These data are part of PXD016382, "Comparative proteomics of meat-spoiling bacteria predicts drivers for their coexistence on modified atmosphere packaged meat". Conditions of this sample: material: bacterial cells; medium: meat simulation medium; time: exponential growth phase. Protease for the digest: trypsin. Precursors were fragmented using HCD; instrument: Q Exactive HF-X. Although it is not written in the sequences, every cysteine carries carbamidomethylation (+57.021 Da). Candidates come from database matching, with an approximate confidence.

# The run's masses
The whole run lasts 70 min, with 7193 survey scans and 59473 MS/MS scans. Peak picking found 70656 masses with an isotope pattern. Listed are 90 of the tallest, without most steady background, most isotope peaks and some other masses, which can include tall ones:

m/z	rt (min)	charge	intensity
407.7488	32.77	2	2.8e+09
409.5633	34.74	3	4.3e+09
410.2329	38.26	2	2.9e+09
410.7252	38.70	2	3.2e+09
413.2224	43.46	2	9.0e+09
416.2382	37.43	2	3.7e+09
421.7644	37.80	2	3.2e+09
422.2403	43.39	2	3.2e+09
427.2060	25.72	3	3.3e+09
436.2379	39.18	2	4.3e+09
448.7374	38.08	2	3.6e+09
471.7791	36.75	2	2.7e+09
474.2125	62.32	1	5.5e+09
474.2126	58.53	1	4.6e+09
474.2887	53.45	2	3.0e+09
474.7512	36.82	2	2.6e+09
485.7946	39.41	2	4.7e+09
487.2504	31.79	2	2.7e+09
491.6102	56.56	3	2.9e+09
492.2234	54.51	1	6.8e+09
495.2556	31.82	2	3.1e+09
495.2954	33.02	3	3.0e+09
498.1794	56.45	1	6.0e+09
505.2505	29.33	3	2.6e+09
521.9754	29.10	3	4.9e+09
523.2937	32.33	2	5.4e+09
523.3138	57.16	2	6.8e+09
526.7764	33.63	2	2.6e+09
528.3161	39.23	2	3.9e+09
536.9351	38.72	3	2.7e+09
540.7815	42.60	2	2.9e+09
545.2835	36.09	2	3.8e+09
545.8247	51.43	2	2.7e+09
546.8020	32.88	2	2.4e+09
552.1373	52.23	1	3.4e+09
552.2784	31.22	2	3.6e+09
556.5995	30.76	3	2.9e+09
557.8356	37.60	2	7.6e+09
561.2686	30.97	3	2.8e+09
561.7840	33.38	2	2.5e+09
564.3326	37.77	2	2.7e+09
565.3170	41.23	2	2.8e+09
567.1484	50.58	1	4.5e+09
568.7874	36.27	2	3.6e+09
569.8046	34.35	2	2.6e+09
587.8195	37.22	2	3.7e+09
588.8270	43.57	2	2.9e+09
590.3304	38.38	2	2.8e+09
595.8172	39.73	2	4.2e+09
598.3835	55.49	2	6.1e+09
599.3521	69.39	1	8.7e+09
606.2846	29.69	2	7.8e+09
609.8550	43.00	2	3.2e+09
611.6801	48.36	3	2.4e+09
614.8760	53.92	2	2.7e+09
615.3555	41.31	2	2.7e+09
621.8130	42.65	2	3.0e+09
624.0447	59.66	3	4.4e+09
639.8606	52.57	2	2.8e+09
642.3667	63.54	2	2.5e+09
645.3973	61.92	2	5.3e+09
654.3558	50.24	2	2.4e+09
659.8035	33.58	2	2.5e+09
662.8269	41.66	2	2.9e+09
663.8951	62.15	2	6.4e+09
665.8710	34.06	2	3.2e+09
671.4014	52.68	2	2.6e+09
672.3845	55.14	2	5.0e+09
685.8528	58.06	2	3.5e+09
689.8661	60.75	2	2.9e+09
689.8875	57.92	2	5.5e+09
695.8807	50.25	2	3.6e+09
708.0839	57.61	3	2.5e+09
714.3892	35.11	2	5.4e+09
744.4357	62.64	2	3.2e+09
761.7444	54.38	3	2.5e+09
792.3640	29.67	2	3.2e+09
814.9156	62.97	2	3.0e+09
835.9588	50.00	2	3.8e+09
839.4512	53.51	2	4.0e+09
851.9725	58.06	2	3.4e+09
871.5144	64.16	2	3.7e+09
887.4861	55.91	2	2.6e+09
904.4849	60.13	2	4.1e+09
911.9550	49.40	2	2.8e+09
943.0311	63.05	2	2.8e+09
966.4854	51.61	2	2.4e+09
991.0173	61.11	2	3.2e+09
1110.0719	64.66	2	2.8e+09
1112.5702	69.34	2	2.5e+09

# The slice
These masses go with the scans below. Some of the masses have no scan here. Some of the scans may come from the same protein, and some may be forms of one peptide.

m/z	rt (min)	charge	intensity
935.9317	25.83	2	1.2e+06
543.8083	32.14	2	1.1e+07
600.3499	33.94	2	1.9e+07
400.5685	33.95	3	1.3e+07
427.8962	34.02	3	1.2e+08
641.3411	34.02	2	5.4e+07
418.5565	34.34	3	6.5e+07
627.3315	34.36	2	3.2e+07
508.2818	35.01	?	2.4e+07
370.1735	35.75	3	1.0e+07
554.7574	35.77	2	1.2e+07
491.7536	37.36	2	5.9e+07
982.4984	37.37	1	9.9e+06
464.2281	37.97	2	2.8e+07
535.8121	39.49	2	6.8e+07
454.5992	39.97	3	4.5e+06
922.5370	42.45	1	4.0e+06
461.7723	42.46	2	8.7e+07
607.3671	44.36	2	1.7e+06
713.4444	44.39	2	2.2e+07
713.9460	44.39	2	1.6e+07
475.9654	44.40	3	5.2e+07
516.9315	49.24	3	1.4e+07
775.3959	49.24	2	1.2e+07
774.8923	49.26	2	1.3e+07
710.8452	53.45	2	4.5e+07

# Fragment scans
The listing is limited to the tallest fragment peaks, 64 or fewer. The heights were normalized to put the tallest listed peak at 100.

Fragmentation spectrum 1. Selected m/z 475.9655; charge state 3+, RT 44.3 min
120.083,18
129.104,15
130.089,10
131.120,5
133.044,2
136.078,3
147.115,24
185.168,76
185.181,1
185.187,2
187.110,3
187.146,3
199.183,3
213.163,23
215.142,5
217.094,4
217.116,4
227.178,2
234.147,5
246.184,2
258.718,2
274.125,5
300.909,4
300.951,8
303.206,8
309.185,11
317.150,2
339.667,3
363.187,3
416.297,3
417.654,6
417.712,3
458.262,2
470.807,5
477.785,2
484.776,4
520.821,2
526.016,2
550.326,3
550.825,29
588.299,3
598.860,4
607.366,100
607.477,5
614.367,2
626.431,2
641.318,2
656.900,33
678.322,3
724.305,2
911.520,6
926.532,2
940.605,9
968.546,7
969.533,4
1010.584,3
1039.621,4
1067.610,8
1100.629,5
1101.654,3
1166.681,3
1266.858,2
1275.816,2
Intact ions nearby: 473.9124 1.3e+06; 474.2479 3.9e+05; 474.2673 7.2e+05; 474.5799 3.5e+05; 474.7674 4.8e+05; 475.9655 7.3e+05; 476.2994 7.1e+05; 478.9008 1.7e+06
Peak labels:
- y1, 147.115
- y2, 246.184
- y3, 303.206
- y6, 626.431
- y9, 940.605
- y9++, 470.807
- y10, 1100.629
- y10++, 550.825
- y11++, 607.366
- y12++, 656.900
- b2, 213.163
- y1-H2O, 129.104
- y1-NH3, 130.089
- a2, 185.168
- int. LI-CO, 199.183
- int. LI, 227.178
- int. LC, 274.125
- immonium C(cam), 133.044
Possible sequences:
- IVLCTGRPLIGVK | 99%
From: Sugar-phosphatase (CKN69_08845, A0A7Z8CZP3)

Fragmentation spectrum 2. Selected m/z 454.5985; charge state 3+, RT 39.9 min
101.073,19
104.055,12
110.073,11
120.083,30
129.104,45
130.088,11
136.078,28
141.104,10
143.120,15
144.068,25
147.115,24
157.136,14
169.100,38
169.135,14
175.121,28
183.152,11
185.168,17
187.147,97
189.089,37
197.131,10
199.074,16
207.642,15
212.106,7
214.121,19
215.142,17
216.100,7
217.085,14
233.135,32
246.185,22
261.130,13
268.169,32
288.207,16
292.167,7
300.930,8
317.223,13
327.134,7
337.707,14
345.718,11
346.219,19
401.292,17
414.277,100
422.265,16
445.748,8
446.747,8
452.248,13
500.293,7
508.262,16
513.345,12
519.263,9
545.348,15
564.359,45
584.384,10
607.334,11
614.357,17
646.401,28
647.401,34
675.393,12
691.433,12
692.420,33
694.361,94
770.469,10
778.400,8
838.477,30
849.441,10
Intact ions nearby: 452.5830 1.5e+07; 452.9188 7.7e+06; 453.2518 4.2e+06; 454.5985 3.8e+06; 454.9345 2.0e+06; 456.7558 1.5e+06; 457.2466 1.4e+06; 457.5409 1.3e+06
Peak labels:
- y1, 147.115
- y2, 246.185
- y3, 317.223
- y4, 414.277
- y4++, 207.642
- y5, 513.345
- y6, 584.384
- b2, 292.167
- b5, 607.334
- b7, 778.400
- b8, 849.441
- y1-H2O, 129.104
- y1-NH3, 130.088
- int. AVP, 268.169
- immonium M, 104.055
- immonium Y, 136.078
Possible sequences:
- YKIAMGNAVPAVK | 99%
From: Sugar-phosphatase (CKN69_08845, A0A7Z8CZP3)

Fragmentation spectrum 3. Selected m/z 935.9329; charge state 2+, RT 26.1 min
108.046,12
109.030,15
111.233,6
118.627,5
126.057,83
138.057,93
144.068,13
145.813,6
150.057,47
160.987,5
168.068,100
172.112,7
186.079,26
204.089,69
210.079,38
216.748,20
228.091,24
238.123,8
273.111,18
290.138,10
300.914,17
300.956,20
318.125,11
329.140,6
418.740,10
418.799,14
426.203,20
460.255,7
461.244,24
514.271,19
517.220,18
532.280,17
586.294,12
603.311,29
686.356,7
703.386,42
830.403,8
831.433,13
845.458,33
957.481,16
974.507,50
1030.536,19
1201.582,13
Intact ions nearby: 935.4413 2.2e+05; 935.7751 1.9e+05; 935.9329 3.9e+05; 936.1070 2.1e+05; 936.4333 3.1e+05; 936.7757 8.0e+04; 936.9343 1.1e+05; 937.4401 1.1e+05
Peak labels: no assignments
Possible sequences: no reliable match

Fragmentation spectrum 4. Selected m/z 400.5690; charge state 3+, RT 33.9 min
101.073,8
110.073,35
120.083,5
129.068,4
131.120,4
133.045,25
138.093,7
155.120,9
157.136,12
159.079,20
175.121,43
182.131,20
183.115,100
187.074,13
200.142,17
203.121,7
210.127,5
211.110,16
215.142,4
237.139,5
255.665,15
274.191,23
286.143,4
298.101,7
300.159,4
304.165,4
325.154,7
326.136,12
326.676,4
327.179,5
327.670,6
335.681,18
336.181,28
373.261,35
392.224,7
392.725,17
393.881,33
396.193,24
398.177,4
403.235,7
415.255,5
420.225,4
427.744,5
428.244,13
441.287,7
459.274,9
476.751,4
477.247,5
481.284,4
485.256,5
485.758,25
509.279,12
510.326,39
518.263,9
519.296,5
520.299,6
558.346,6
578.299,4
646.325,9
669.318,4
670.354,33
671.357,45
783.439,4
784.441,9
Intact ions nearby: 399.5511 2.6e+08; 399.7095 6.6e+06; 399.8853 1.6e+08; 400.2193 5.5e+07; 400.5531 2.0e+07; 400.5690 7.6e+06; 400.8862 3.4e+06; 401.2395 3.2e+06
Peak labels:
- y1, 175.121
- y2, 304.165
- y3, 403.235
- y4, 518.263
- y6, 646.325
- b4, 441.287
- immonium Q, 101.073
Possible sequences:
- KLQALGADVER | 90%
From: UDP-N-acetylglucosamine 1-carboxyvinyltransferase (murA, A0A2R7ZYJ7)

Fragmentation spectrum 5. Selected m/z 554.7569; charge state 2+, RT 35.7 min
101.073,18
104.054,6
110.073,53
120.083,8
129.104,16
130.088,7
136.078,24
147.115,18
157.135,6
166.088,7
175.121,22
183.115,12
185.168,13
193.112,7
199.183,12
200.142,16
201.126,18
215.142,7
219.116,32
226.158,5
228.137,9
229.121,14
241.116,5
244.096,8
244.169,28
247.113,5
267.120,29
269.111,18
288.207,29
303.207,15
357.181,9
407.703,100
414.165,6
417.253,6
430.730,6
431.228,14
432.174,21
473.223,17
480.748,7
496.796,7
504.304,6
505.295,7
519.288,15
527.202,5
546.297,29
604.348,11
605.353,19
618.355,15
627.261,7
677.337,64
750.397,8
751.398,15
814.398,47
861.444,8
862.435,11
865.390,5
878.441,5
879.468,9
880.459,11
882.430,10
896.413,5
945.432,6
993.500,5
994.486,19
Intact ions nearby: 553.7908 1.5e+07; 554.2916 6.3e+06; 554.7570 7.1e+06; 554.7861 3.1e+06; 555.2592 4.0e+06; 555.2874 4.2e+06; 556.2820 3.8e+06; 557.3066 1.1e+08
Peak labels:
- y1, 175.121
- y2, 288.207
- y3, 417.253
- y4, 546.297
- y5, 677.337
- y6, 814.398
- y6++, 407.703
- y7, 945.432
- y7++, 473.223
- b3, 432.174
- b3-H2O, 414.165
- a2, 267.120
- int. MH-CO, 241.116
- int. MH, 269.111
- int. HMEE, 527.202
- immonium M, 104.054
- immonium H, 110.073
- immonium Y, 136.078
Possible sequences:
- YMHMEELR | 99%
From: UDP-N-acetylglucosamine 1-carboxyvinyltransferase (murA, A0A2R7ZYJ7)
Probable co-eluting peptide: LDQMVTDGVK (2+), giving y1 147.115, b2 229.121, y3 303.207, b3 357.181, y5 519.288, y6 618.355

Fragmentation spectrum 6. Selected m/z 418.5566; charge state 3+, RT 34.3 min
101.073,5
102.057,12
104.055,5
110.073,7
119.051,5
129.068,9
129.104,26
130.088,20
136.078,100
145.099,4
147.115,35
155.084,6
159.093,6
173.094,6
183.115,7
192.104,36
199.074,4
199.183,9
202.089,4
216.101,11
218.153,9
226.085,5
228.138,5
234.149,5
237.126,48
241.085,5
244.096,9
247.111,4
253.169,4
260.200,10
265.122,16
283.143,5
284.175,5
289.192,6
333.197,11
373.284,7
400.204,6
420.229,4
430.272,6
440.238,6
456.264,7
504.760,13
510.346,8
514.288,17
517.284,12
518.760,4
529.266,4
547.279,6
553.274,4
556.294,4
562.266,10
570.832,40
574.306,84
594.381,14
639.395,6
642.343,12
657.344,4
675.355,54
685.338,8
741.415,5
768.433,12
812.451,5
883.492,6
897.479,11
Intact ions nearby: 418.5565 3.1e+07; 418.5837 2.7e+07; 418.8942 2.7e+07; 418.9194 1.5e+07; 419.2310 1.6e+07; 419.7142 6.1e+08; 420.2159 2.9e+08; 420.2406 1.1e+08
Peak labels:
- y1, 147.115
- y2, 260.200
- y3, 373.284
- y4, 510.346
- y5, 639.395
- y6, 768.433
- y7, 897.479
- b2, 228.138
- y1-H2O, 129.104
- y1-NH3, 130.088
- y7-H2O++, 440.238
- y8-H2O++, 504.760
- immonium E, 102.057
- immonium H, 110.073
Possible sequences:
- INEEEEHLLK | 99%
From: UDP-N-acetylglucosamine 1-carboxyvinyltransferase (murA, A0A2R7ZYJ7)
Probable co-eluting peptide: AGATAAAVWTAHK (3+), giving b2 129.068, y2 284.175, y4 456.264, y5 642.343, y6 741.415, y7 812.451, y8 883.492

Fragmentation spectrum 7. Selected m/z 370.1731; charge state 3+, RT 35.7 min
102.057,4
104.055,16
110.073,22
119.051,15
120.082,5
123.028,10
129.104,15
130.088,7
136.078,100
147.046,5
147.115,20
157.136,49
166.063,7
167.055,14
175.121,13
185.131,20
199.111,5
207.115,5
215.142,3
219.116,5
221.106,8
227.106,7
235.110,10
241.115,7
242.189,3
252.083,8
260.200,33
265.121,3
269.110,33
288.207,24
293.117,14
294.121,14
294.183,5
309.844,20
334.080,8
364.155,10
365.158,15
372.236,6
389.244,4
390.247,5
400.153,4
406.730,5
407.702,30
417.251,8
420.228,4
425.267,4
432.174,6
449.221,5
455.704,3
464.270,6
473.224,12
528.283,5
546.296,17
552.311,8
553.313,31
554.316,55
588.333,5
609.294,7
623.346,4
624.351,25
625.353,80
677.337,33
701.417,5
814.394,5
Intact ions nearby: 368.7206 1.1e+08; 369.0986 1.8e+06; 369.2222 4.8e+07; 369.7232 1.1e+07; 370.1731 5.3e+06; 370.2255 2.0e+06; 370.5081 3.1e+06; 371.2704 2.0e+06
The same neutral mass as scan 5, at another charge and at about the same time. Recurring here: that scan's y1, y2, y3, y4, y5, y6, y6++ and y7++.
Peak labels:
- y1, 175.121
- y2, 288.207
- y3, 417.251
- y4, 546.296
- y5, 677.337
- y6, 814.394
- y6++, 407.702
- y7++, 473.224
- b3, 432.174
- y4-H2O, 528.283
- int. MHM, 400.153
- immonium E, 102.057
- immonium M, 104.055
- immonium H, 110.073
- immonium Y, 136.078
Possible sequences:
- YMHMEELR | 99%
From: UDP-N-acetylglucosamine 1-carboxyvinyltransferase (murA, A0A2R7ZYJ7)

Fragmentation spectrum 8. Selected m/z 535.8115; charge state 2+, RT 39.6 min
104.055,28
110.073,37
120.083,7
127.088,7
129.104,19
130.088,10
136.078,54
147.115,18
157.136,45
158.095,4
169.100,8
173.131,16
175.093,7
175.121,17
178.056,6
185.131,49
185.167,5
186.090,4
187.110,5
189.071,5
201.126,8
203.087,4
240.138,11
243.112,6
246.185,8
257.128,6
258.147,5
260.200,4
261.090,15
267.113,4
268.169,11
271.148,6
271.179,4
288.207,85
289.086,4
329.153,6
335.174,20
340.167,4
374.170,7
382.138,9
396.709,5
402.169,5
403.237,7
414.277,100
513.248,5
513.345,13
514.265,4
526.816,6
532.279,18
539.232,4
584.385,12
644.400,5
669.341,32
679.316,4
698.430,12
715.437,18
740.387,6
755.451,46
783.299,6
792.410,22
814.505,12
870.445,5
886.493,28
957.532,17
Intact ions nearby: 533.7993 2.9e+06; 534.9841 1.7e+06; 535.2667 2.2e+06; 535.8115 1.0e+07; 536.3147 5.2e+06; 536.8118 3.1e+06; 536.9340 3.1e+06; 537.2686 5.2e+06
Compared with scan 2, this peptide measures about 291.17 Da lighter. Shared peaks include that scan's y1, y2, y4, y5 and y6.
Peak labels:
- y1, 147.115
- y2, 246.185
- y4, 414.277
- y5, 513.345
- y6, 584.385
- y7, 698.430
- y8, 755.451
- y9, 886.493
- y10, 957.532
- b2, 185.131
- y1-H2O, 129.104
- y1-NH3, 130.088
- a2, 157.136
- int. GNA, 243.112
- int. AVP, 268.169
- immonium M, 104.055
Possible sequences:
- IAMGNAVPAVK | 99%
From: Sugar-phosphatase (CKN69_08845, A0A7Z8CZP3)

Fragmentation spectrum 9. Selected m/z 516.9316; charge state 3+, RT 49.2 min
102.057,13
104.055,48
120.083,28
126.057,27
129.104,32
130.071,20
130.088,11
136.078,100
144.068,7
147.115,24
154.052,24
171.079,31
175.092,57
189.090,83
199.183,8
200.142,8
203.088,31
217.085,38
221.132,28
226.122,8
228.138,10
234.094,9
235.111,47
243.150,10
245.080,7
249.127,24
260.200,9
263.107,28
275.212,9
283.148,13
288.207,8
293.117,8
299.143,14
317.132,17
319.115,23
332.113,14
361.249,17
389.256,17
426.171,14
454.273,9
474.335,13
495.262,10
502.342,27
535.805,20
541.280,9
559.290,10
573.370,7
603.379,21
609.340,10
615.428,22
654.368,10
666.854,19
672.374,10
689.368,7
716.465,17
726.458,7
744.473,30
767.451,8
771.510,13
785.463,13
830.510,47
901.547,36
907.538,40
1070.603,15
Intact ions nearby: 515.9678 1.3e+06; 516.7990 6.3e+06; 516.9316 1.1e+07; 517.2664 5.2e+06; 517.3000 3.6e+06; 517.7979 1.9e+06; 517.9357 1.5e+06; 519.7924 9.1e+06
Peak labels:
- y1, 147.115
- y2, 275.212
- y3, 389.256
- y4, 502.342
- y5, 615.428
- y6, 744.473
- y7, 907.538
- y7++, 454.273
- y8, 1070.603
- y8++, 535.805
- y9++, 609.340
- y10++, 666.854
- b2, 217.085
- b3, 332.113
- y1-H2O, 129.104
- y1-NH3, 130.088
- y6-H2O, 726.458
- a2, 189.090
- int. DFY, 426.171
- immonium E, 102.057
- immonium F, 120.083
- immonium Y, 136.078
Possible sequences:
- SEDFYYEILNKK | 99%
From: Sugar-phosphatase (CKN69_08845, A0A7Z8CZP3)
Probable co-eluting peptide: MANLEITLK (2+), giving b2 203.088, y2 260.200, b3 317.132, y3 361.249, y4 474.335, y5 603.379, y6 716.465, y7 830.510, y8 901.547

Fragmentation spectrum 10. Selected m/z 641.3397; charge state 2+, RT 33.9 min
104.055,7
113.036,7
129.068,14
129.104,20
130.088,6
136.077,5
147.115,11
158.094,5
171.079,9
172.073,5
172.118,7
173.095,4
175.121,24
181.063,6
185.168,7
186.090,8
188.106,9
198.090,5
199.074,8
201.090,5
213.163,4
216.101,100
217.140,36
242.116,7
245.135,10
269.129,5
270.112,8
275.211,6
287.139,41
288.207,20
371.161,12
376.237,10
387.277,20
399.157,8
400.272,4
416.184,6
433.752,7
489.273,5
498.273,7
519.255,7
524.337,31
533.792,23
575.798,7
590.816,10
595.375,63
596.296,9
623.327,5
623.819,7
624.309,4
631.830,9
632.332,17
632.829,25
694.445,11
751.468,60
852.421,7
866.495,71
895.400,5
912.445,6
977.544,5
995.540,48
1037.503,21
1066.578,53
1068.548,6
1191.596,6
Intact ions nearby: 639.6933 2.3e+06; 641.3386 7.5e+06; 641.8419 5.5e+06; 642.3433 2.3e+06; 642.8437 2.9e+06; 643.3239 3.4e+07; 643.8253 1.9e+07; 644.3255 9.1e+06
Peak labels:
- y1, 175.121
- y2, 288.207
- y3, 387.277
- y4, 524.337
- y5, 595.375
- y6, 694.445
- y7, 751.468
- y7++, 376.237
- y8, 866.495
- y8++, 433.752
- y9, 995.540
- y9++, 498.273
- y10, 1066.578
- y10++, 533.792
- y11++, 590.816
- b2, 216.101
- b3, 287.139
- b4, 416.184
- b9, 895.400
- y1-NH3, 158.094
- y9-H2O++, 489.273
- b2-H2O, 198.090
- b2-NH3, 199.074
- b3-H2O, 269.129
- b3-NH3, 270.112
- b4-NH3, 399.157
- a2, 188.106
- parent-H2O++, 632.332
- parent-NH3++, 632.829
- int. AE-CO, 173.095
- int. VI-CO, 185.168
- int. NA, 186.090
- int. AE, 201.090
- int. VI, 213.163
Possible sequences:
- TNAEDGVAHVIR | 99%
From: Sugar-phosphatase (CKN69_08845, A0A7Z8CZP3)

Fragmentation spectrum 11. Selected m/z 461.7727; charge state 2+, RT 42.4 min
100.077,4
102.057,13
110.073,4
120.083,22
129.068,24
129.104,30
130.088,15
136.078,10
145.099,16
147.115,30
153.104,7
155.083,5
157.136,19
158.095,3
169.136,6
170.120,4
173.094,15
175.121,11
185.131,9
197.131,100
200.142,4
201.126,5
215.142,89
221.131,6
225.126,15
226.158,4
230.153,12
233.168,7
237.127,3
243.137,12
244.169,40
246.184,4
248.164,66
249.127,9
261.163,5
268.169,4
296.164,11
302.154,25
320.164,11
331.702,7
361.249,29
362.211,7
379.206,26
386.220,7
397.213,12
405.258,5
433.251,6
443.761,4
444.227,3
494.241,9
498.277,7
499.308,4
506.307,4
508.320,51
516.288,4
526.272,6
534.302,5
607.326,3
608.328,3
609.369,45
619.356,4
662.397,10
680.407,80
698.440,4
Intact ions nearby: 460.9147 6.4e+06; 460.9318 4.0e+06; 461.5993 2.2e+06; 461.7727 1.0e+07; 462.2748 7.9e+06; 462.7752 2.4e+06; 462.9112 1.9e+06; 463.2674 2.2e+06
Peak labels:
- y1, 147.115
- y2, 248.164
- y3, 361.249
- y4, 508.320
- y5, 609.369
- y6, 680.407
- b2, 243.137
- y1-H2O, 129.104
- y1-NH3, 130.088
- y2-H2O, 230.153
- y6-H2O, 662.397
- y6-H2O++, 331.702
- b2-H2O, 225.126
- b3-H2O, 296.164
- b4-H2O, 397.213
- a1, 102.057
- a2, 215.142
- int. AT-CO, 145.099
- int. AT-H2O, 155.083
- int. IA-CO, 157.136
- int. AT, 173.094
- int. IA, 185.131
- int. TF-CO, 221.131
- int. FI-CO, 233.168
- int. TF, 249.127
- int. FI, 261.163
- int. ATF-H2O, 302.154
- int. ATF, 320.164
- int. TFI, 362.211
- int. IATF, 433.251
- immonium F, 120.083
Possible sequences:
- EIATFITK | 99%
From: Sugar-phosphatase (CKN69_08845, A0A7Z8CZP3)

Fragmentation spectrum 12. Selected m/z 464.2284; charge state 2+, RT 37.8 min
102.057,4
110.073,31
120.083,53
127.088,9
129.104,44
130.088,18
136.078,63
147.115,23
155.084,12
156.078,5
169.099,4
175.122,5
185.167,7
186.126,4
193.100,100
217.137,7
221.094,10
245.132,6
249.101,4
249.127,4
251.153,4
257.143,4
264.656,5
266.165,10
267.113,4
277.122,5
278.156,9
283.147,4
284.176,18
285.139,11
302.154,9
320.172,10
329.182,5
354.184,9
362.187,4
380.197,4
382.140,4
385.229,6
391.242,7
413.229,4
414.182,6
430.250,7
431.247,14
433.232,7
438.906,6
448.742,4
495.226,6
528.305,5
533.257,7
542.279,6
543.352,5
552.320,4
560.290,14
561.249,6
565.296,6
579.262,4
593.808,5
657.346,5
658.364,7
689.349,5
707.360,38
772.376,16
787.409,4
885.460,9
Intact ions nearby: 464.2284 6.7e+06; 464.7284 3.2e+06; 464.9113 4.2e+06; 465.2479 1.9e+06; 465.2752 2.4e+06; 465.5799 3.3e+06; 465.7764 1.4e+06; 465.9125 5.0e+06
Peak labels:
- y1, 147.115
- y2, 284.176
- y3, 431.247
- y4, 560.290
- y5, 707.360
- y5++, 354.184
- b2, 221.094
- y1-H2O, 129.104
- y1-NH3, 130.088
- y2-H2O, 266.165
- y4-H2O, 542.279
- y5-H2O, 689.349
- a2, 193.100
- int. FE-CO, 249.127
- int. FH-CO, 257.143
- int. FE, 277.122
- int. FH, 285.139
- int. EFH, 414.182
- int. FEFH, 561.249
- immonium E, 102.057
- immonium H, 110.073
- immonium F, 120.083
- immonium Y, 136.078
Possible sequences:
- GYFEFHK | 99%
From: UDP-N-acetylglucosamine 1-carboxyvinyltransferase (murA, A0A2R7ZYJ7)

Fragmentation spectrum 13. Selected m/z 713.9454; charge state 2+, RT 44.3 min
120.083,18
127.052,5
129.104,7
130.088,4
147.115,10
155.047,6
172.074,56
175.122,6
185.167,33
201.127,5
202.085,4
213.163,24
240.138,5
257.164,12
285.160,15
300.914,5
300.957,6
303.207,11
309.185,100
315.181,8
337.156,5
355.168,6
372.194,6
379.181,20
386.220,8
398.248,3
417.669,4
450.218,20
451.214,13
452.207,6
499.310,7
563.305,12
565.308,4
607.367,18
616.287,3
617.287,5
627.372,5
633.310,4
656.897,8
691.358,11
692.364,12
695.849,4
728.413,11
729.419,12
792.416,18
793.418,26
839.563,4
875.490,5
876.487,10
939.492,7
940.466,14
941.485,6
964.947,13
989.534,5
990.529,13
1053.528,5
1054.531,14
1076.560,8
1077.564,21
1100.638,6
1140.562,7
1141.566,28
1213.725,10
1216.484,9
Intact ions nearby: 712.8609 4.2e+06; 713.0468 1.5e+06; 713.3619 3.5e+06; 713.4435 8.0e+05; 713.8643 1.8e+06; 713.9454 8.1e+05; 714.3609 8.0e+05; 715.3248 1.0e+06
Peak labels:
- y1, 147.115
- y3, 303.207
- y8, 839.563
- y10, 1100.638
- y11, 1213.725
- y11++, 607.367
- y12++, 656.897
- b2, 213.163
- y1-H2O, 129.104
- y1-NH3, 130.088
- a2, 185.167
Possible sequences:
- IVLCTGRPLIGVK as its M+1 isotope | 99%
From: Sugar-phosphatase (CKN69_08845, A0A7Z8CZP3)

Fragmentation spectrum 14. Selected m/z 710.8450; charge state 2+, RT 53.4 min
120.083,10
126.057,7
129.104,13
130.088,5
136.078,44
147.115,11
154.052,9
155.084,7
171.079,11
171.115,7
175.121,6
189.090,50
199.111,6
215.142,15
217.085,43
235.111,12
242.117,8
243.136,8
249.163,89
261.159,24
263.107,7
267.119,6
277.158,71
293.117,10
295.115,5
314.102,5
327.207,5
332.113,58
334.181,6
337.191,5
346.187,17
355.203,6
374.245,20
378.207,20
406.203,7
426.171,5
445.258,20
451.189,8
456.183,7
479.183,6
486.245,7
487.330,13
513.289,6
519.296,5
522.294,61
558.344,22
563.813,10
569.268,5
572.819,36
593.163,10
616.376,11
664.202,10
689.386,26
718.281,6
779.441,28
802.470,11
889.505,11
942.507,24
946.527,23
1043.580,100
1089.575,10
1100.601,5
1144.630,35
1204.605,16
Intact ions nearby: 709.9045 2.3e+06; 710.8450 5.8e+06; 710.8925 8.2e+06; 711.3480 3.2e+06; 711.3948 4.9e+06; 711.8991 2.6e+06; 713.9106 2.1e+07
Compared with scan 9, this peptide measures about 128.10 Da lighter. Recurring here: that scan's b2, b3 and y1. Moved by the same mass: that scan's y3 to 261.159 (y2 here), y4 to 374.245 (y3 here), y5 to 487.330 (y4 here), y6 to 616.376 (y5 here), y7 to 779.441 (y6 here).
Peak labels:
- y1, 147.115
- y2, 261.159
- y3, 374.245
- y4, 487.330
- y5, 616.376
- y6, 779.441
- y7, 942.507
- y8, 1089.575
- y9, 1204.605
- b2, 217.085
- b3, 332.113
- b4, 479.183
- y1-H2O, 129.104
- y1-NH3, 130.088
- b3-H2O, 314.102
- a2, 189.090
- a4, 451.189
- int. YEI, 406.203
- int. DFY, 426.171
- int. YYE, 456.183
- int. YYEI, 569.268
- immonium F, 120.083
- immonium Y, 136.078
Possible sequences:
- SEDFYYEILNK | 99%
From: Sugar-phosphatase (CKN69_08845, A0A7Z8CZP3)
Probable co-eluting peptide: YITPGSLMIVGNR (2+), giving y1 175.121, b2 277.158, y3 346.187, b3 378.207, y4 445.258, y5 558.344, y6 689.386, y7 802.470, y8 889.505, y9 946.527, y10 1043.580, y11 1144.630

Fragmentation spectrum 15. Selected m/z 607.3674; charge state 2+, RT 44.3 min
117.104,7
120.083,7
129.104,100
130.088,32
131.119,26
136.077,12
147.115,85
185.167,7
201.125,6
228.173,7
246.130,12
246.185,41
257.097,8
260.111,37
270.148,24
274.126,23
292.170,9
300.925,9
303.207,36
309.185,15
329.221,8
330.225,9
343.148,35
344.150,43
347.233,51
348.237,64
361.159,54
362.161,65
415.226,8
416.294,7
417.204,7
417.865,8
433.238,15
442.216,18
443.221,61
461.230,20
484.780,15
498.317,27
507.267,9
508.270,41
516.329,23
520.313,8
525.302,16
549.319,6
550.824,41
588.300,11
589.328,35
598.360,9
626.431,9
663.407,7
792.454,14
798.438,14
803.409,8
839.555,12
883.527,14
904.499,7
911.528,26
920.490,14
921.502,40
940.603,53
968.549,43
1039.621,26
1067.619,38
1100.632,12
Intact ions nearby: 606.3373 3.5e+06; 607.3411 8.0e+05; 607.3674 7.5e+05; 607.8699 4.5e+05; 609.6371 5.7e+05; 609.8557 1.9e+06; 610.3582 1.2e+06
Compared with scan 1, this peptide measures about 212.15 Da lighter. Shared peaks include that scan's y1, y2, y3, y6, y9, y10 and y10++.
Peak labels:
- y1, 147.115
- y2, 246.185
- y3, 303.207
- y4, 416.294
- y6, 626.431
- y8, 839.555
- y9, 940.603
- y10, 1100.632
- y10++, 550.824
- b2, 274.126
- b5, 588.300
- b7, 798.438
- b8, 911.528
- b9, 968.549
- b9++, 484.780
- b10, 1067.619
- y1-H2O, 129.104
- y1-NH3, 130.088
- y2-H2O, 228.173
- b10-H2O++, 525.302
- a2, 246.130
- a8, 883.527
- a10, 1039.621
- parent-H2O++, 598.360
Possible sequences:
- LCTGRPLIGVK | 99%
From: Sugar-phosphatase (CKN69_08845, A0A7Z8CZP3)

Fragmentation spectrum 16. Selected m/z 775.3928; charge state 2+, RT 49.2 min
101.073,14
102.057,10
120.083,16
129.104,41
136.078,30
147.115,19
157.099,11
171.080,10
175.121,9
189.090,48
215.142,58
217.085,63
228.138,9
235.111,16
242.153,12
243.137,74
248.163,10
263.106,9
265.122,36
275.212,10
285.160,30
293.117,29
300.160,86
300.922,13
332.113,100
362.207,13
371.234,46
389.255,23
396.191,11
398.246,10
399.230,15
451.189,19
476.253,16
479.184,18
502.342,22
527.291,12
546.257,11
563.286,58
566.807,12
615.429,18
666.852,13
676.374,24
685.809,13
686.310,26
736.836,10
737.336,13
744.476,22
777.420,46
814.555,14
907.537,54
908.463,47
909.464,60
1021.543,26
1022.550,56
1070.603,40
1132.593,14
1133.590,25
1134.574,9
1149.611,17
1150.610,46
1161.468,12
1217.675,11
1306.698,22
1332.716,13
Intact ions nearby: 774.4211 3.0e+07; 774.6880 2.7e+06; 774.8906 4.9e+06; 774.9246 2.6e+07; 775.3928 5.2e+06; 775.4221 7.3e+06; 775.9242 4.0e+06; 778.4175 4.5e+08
Peak labels:
- y1, 147.115
- y2, 275.212
- y3, 389.255
- y4, 502.342
- y5, 615.429
- y6, 744.476
- y7, 907.537
- y8, 1070.603
- y9, 1217.675
- y10++, 666.852
- b2, 217.085
- b3, 332.113
- b4, 479.184
- y1-H2O, 129.104
- y8-NH3++, 527.291
- a2, 189.090
- a4, 451.189
- immonium E, 102.057
- immonium F, 120.083
- immonium Y, 136.078
Possible sequences:
- SEDFYYEILNKK as its M+1 isotope | 99%
From: Sugar-phosphatase (CKN69_08845, A0A7Z8CZP3)

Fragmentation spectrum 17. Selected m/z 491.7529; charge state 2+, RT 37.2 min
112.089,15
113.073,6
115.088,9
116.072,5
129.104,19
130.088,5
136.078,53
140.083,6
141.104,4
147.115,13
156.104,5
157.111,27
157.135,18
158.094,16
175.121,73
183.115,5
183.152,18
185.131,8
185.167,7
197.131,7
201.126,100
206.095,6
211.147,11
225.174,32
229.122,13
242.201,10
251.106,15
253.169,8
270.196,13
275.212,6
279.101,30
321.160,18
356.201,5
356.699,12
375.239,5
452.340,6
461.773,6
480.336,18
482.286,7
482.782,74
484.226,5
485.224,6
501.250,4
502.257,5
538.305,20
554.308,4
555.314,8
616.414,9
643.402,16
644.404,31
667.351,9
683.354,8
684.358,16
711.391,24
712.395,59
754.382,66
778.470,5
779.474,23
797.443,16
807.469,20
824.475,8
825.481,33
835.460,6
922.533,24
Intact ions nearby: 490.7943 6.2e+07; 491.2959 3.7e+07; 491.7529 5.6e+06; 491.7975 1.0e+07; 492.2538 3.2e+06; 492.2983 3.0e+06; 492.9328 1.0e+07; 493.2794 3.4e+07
Peak labels:
- y1, 175.121
- y3, 375.239
- y4, 538.305
- y5, 667.351
- y6, 754.382
- b2, 229.122
- y1-H2O, 157.111
- y1-NH3, 158.094
- a2, 201.126
- immonium R-NH3, 112.089
- immonium Y, 136.078
Possible sequences:
- DISEYTVR | 99%
From: Sugar-phosphatase (CKN69_08845, A0A7Z8CZP3)
Probable co-eluting peptide: RLPIYYR (2+), giving b2 270.196, b4 480.336, y3 501.250, b5 643.402, y5 711.391, y6 824.475

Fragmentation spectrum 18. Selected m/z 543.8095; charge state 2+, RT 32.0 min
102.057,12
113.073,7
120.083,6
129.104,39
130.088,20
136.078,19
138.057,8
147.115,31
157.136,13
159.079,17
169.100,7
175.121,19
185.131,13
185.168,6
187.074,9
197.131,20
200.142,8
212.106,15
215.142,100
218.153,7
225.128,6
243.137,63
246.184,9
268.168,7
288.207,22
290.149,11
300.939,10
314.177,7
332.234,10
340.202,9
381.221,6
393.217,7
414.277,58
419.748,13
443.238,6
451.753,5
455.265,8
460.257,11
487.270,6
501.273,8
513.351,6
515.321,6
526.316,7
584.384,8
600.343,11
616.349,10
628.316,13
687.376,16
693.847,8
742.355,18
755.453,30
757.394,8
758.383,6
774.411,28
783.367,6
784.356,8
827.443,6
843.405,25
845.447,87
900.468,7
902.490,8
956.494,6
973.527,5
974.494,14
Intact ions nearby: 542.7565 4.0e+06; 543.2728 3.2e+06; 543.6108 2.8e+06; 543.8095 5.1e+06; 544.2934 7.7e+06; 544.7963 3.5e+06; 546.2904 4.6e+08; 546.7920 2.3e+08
Relative to scan 8, the neutral mass is about 16.00 Da heavier. Shared peaks include that scan's b2, y1, y2, y4, y5, y6 and y8. Shifted by that mass: scan 8's y9 to 902.490, y10 to 973.527.
Peak labels:
- y1, 147.115
- y2, 246.184
- y4, 414.277
- y5, 513.351
- y6, 584.384
- y8, 755.453
- y9, 902.490
- y9++, 451.753
- y10, 973.527
- y10++, 487.270
- b2, 185.131
- y1-H2O, 129.104
- y1-NH3, 130.088
- y9-CH4SO++, 419.748
- y9-NH3++, 443.238
- y10-NH3, 956.494
- y10-CH4SO++, 455.265
- b3-CH4SO, 268.168
- a2, 157.136
Possible sequences:
- IAM[Oxidation]GNAVPAVK | 99%
From: Sugar-phosphatase (CKN69_08845, A0A7Z8CZP3)

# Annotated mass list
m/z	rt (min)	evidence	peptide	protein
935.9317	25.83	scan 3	not assigned	-
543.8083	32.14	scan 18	IAM[Oxidation]GNAVPAVK	Sugar-phosphatase (A0A7Z8CZP3)
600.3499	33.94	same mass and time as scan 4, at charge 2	KLQALGADVER	murA
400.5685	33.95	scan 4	KLQALGADVER	murA
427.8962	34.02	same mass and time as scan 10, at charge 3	TNAEDGVAHVIR	Sugar-phosphatase (A0A7Z8CZP3)
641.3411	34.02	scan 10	TNAEDGVAHVIR	Sugar-phosphatase (A0A7Z8CZP3)
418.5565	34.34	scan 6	INEEEEHLLK	murA
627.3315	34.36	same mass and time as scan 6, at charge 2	INEEEEHLLK	murA
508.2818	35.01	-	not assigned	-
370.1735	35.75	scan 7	YMHMEELR	murA
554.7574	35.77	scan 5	YMHMEELR	murA
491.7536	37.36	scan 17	DISEYTVR	Sugar-phosphatase (A0A7Z8CZP3)
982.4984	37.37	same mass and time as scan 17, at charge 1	DISEYTVR	Sugar-phosphatase (A0A7Z8CZP3)
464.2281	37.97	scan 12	GYFEFHK	murA
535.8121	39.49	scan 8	IAMGNAVPAVK	Sugar-phosphatase (A0A7Z8CZP3)
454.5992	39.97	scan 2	YKIAMGNAVPAVK	Sugar-phosphatase (A0A7Z8CZP3)
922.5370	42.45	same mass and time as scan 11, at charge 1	EIATFITK	Sugar-phosphatase (A0A7Z8CZP3)
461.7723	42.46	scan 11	EIATFITK	Sugar-phosphatase (A0A7Z8CZP3)
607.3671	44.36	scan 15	LCTGRPLIGVK	Sugar-phosphatase (A0A7Z8CZP3)
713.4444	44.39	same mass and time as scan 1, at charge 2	IVLCTGRPLIGVK	Sugar-phosphatase (A0A7Z8CZP3)
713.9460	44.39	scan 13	IVLCTGRPLIGVK as its M+1 isotope	Sugar-phosphatase (A0A7Z8CZP3)
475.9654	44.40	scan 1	IVLCTGRPLIGVK	Sugar-phosphatase (A0A7Z8CZP3)
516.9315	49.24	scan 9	SEDFYYEILNKK	Sugar-phosphatase (A0A7Z8CZP3)
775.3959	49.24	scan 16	SEDFYYEILNKK as its M+1 isotope	Sugar-phosphatase (A0A7Z8CZP3)
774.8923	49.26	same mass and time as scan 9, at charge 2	SEDFYYEILNKK	Sugar-phosphatase (A0A7Z8CZP3)
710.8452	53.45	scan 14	SEDFYYEILNK	Sugar-phosphatase (A0A7Z8CZP3)

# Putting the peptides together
- Scans 1, 2, 8, 9, 10, 11, 13, 14, 15, 16, 17 and 18: 9 peptides of Sugar-phosphatase (CKN69_08845, A0A7Z8CZP3). These scans cover residues 39-51, 121-128, 183-194 and 233-265 of its 270 residues.
- Scans 4, 5, 6, 7 and 12: 4 peptides of UDP-N-acetylglucosamine 1-carboxyvinyltransferase (murA, A0A2R7ZYJ7). These scans cover residues 334-341 and 400-427 of its 437 residues.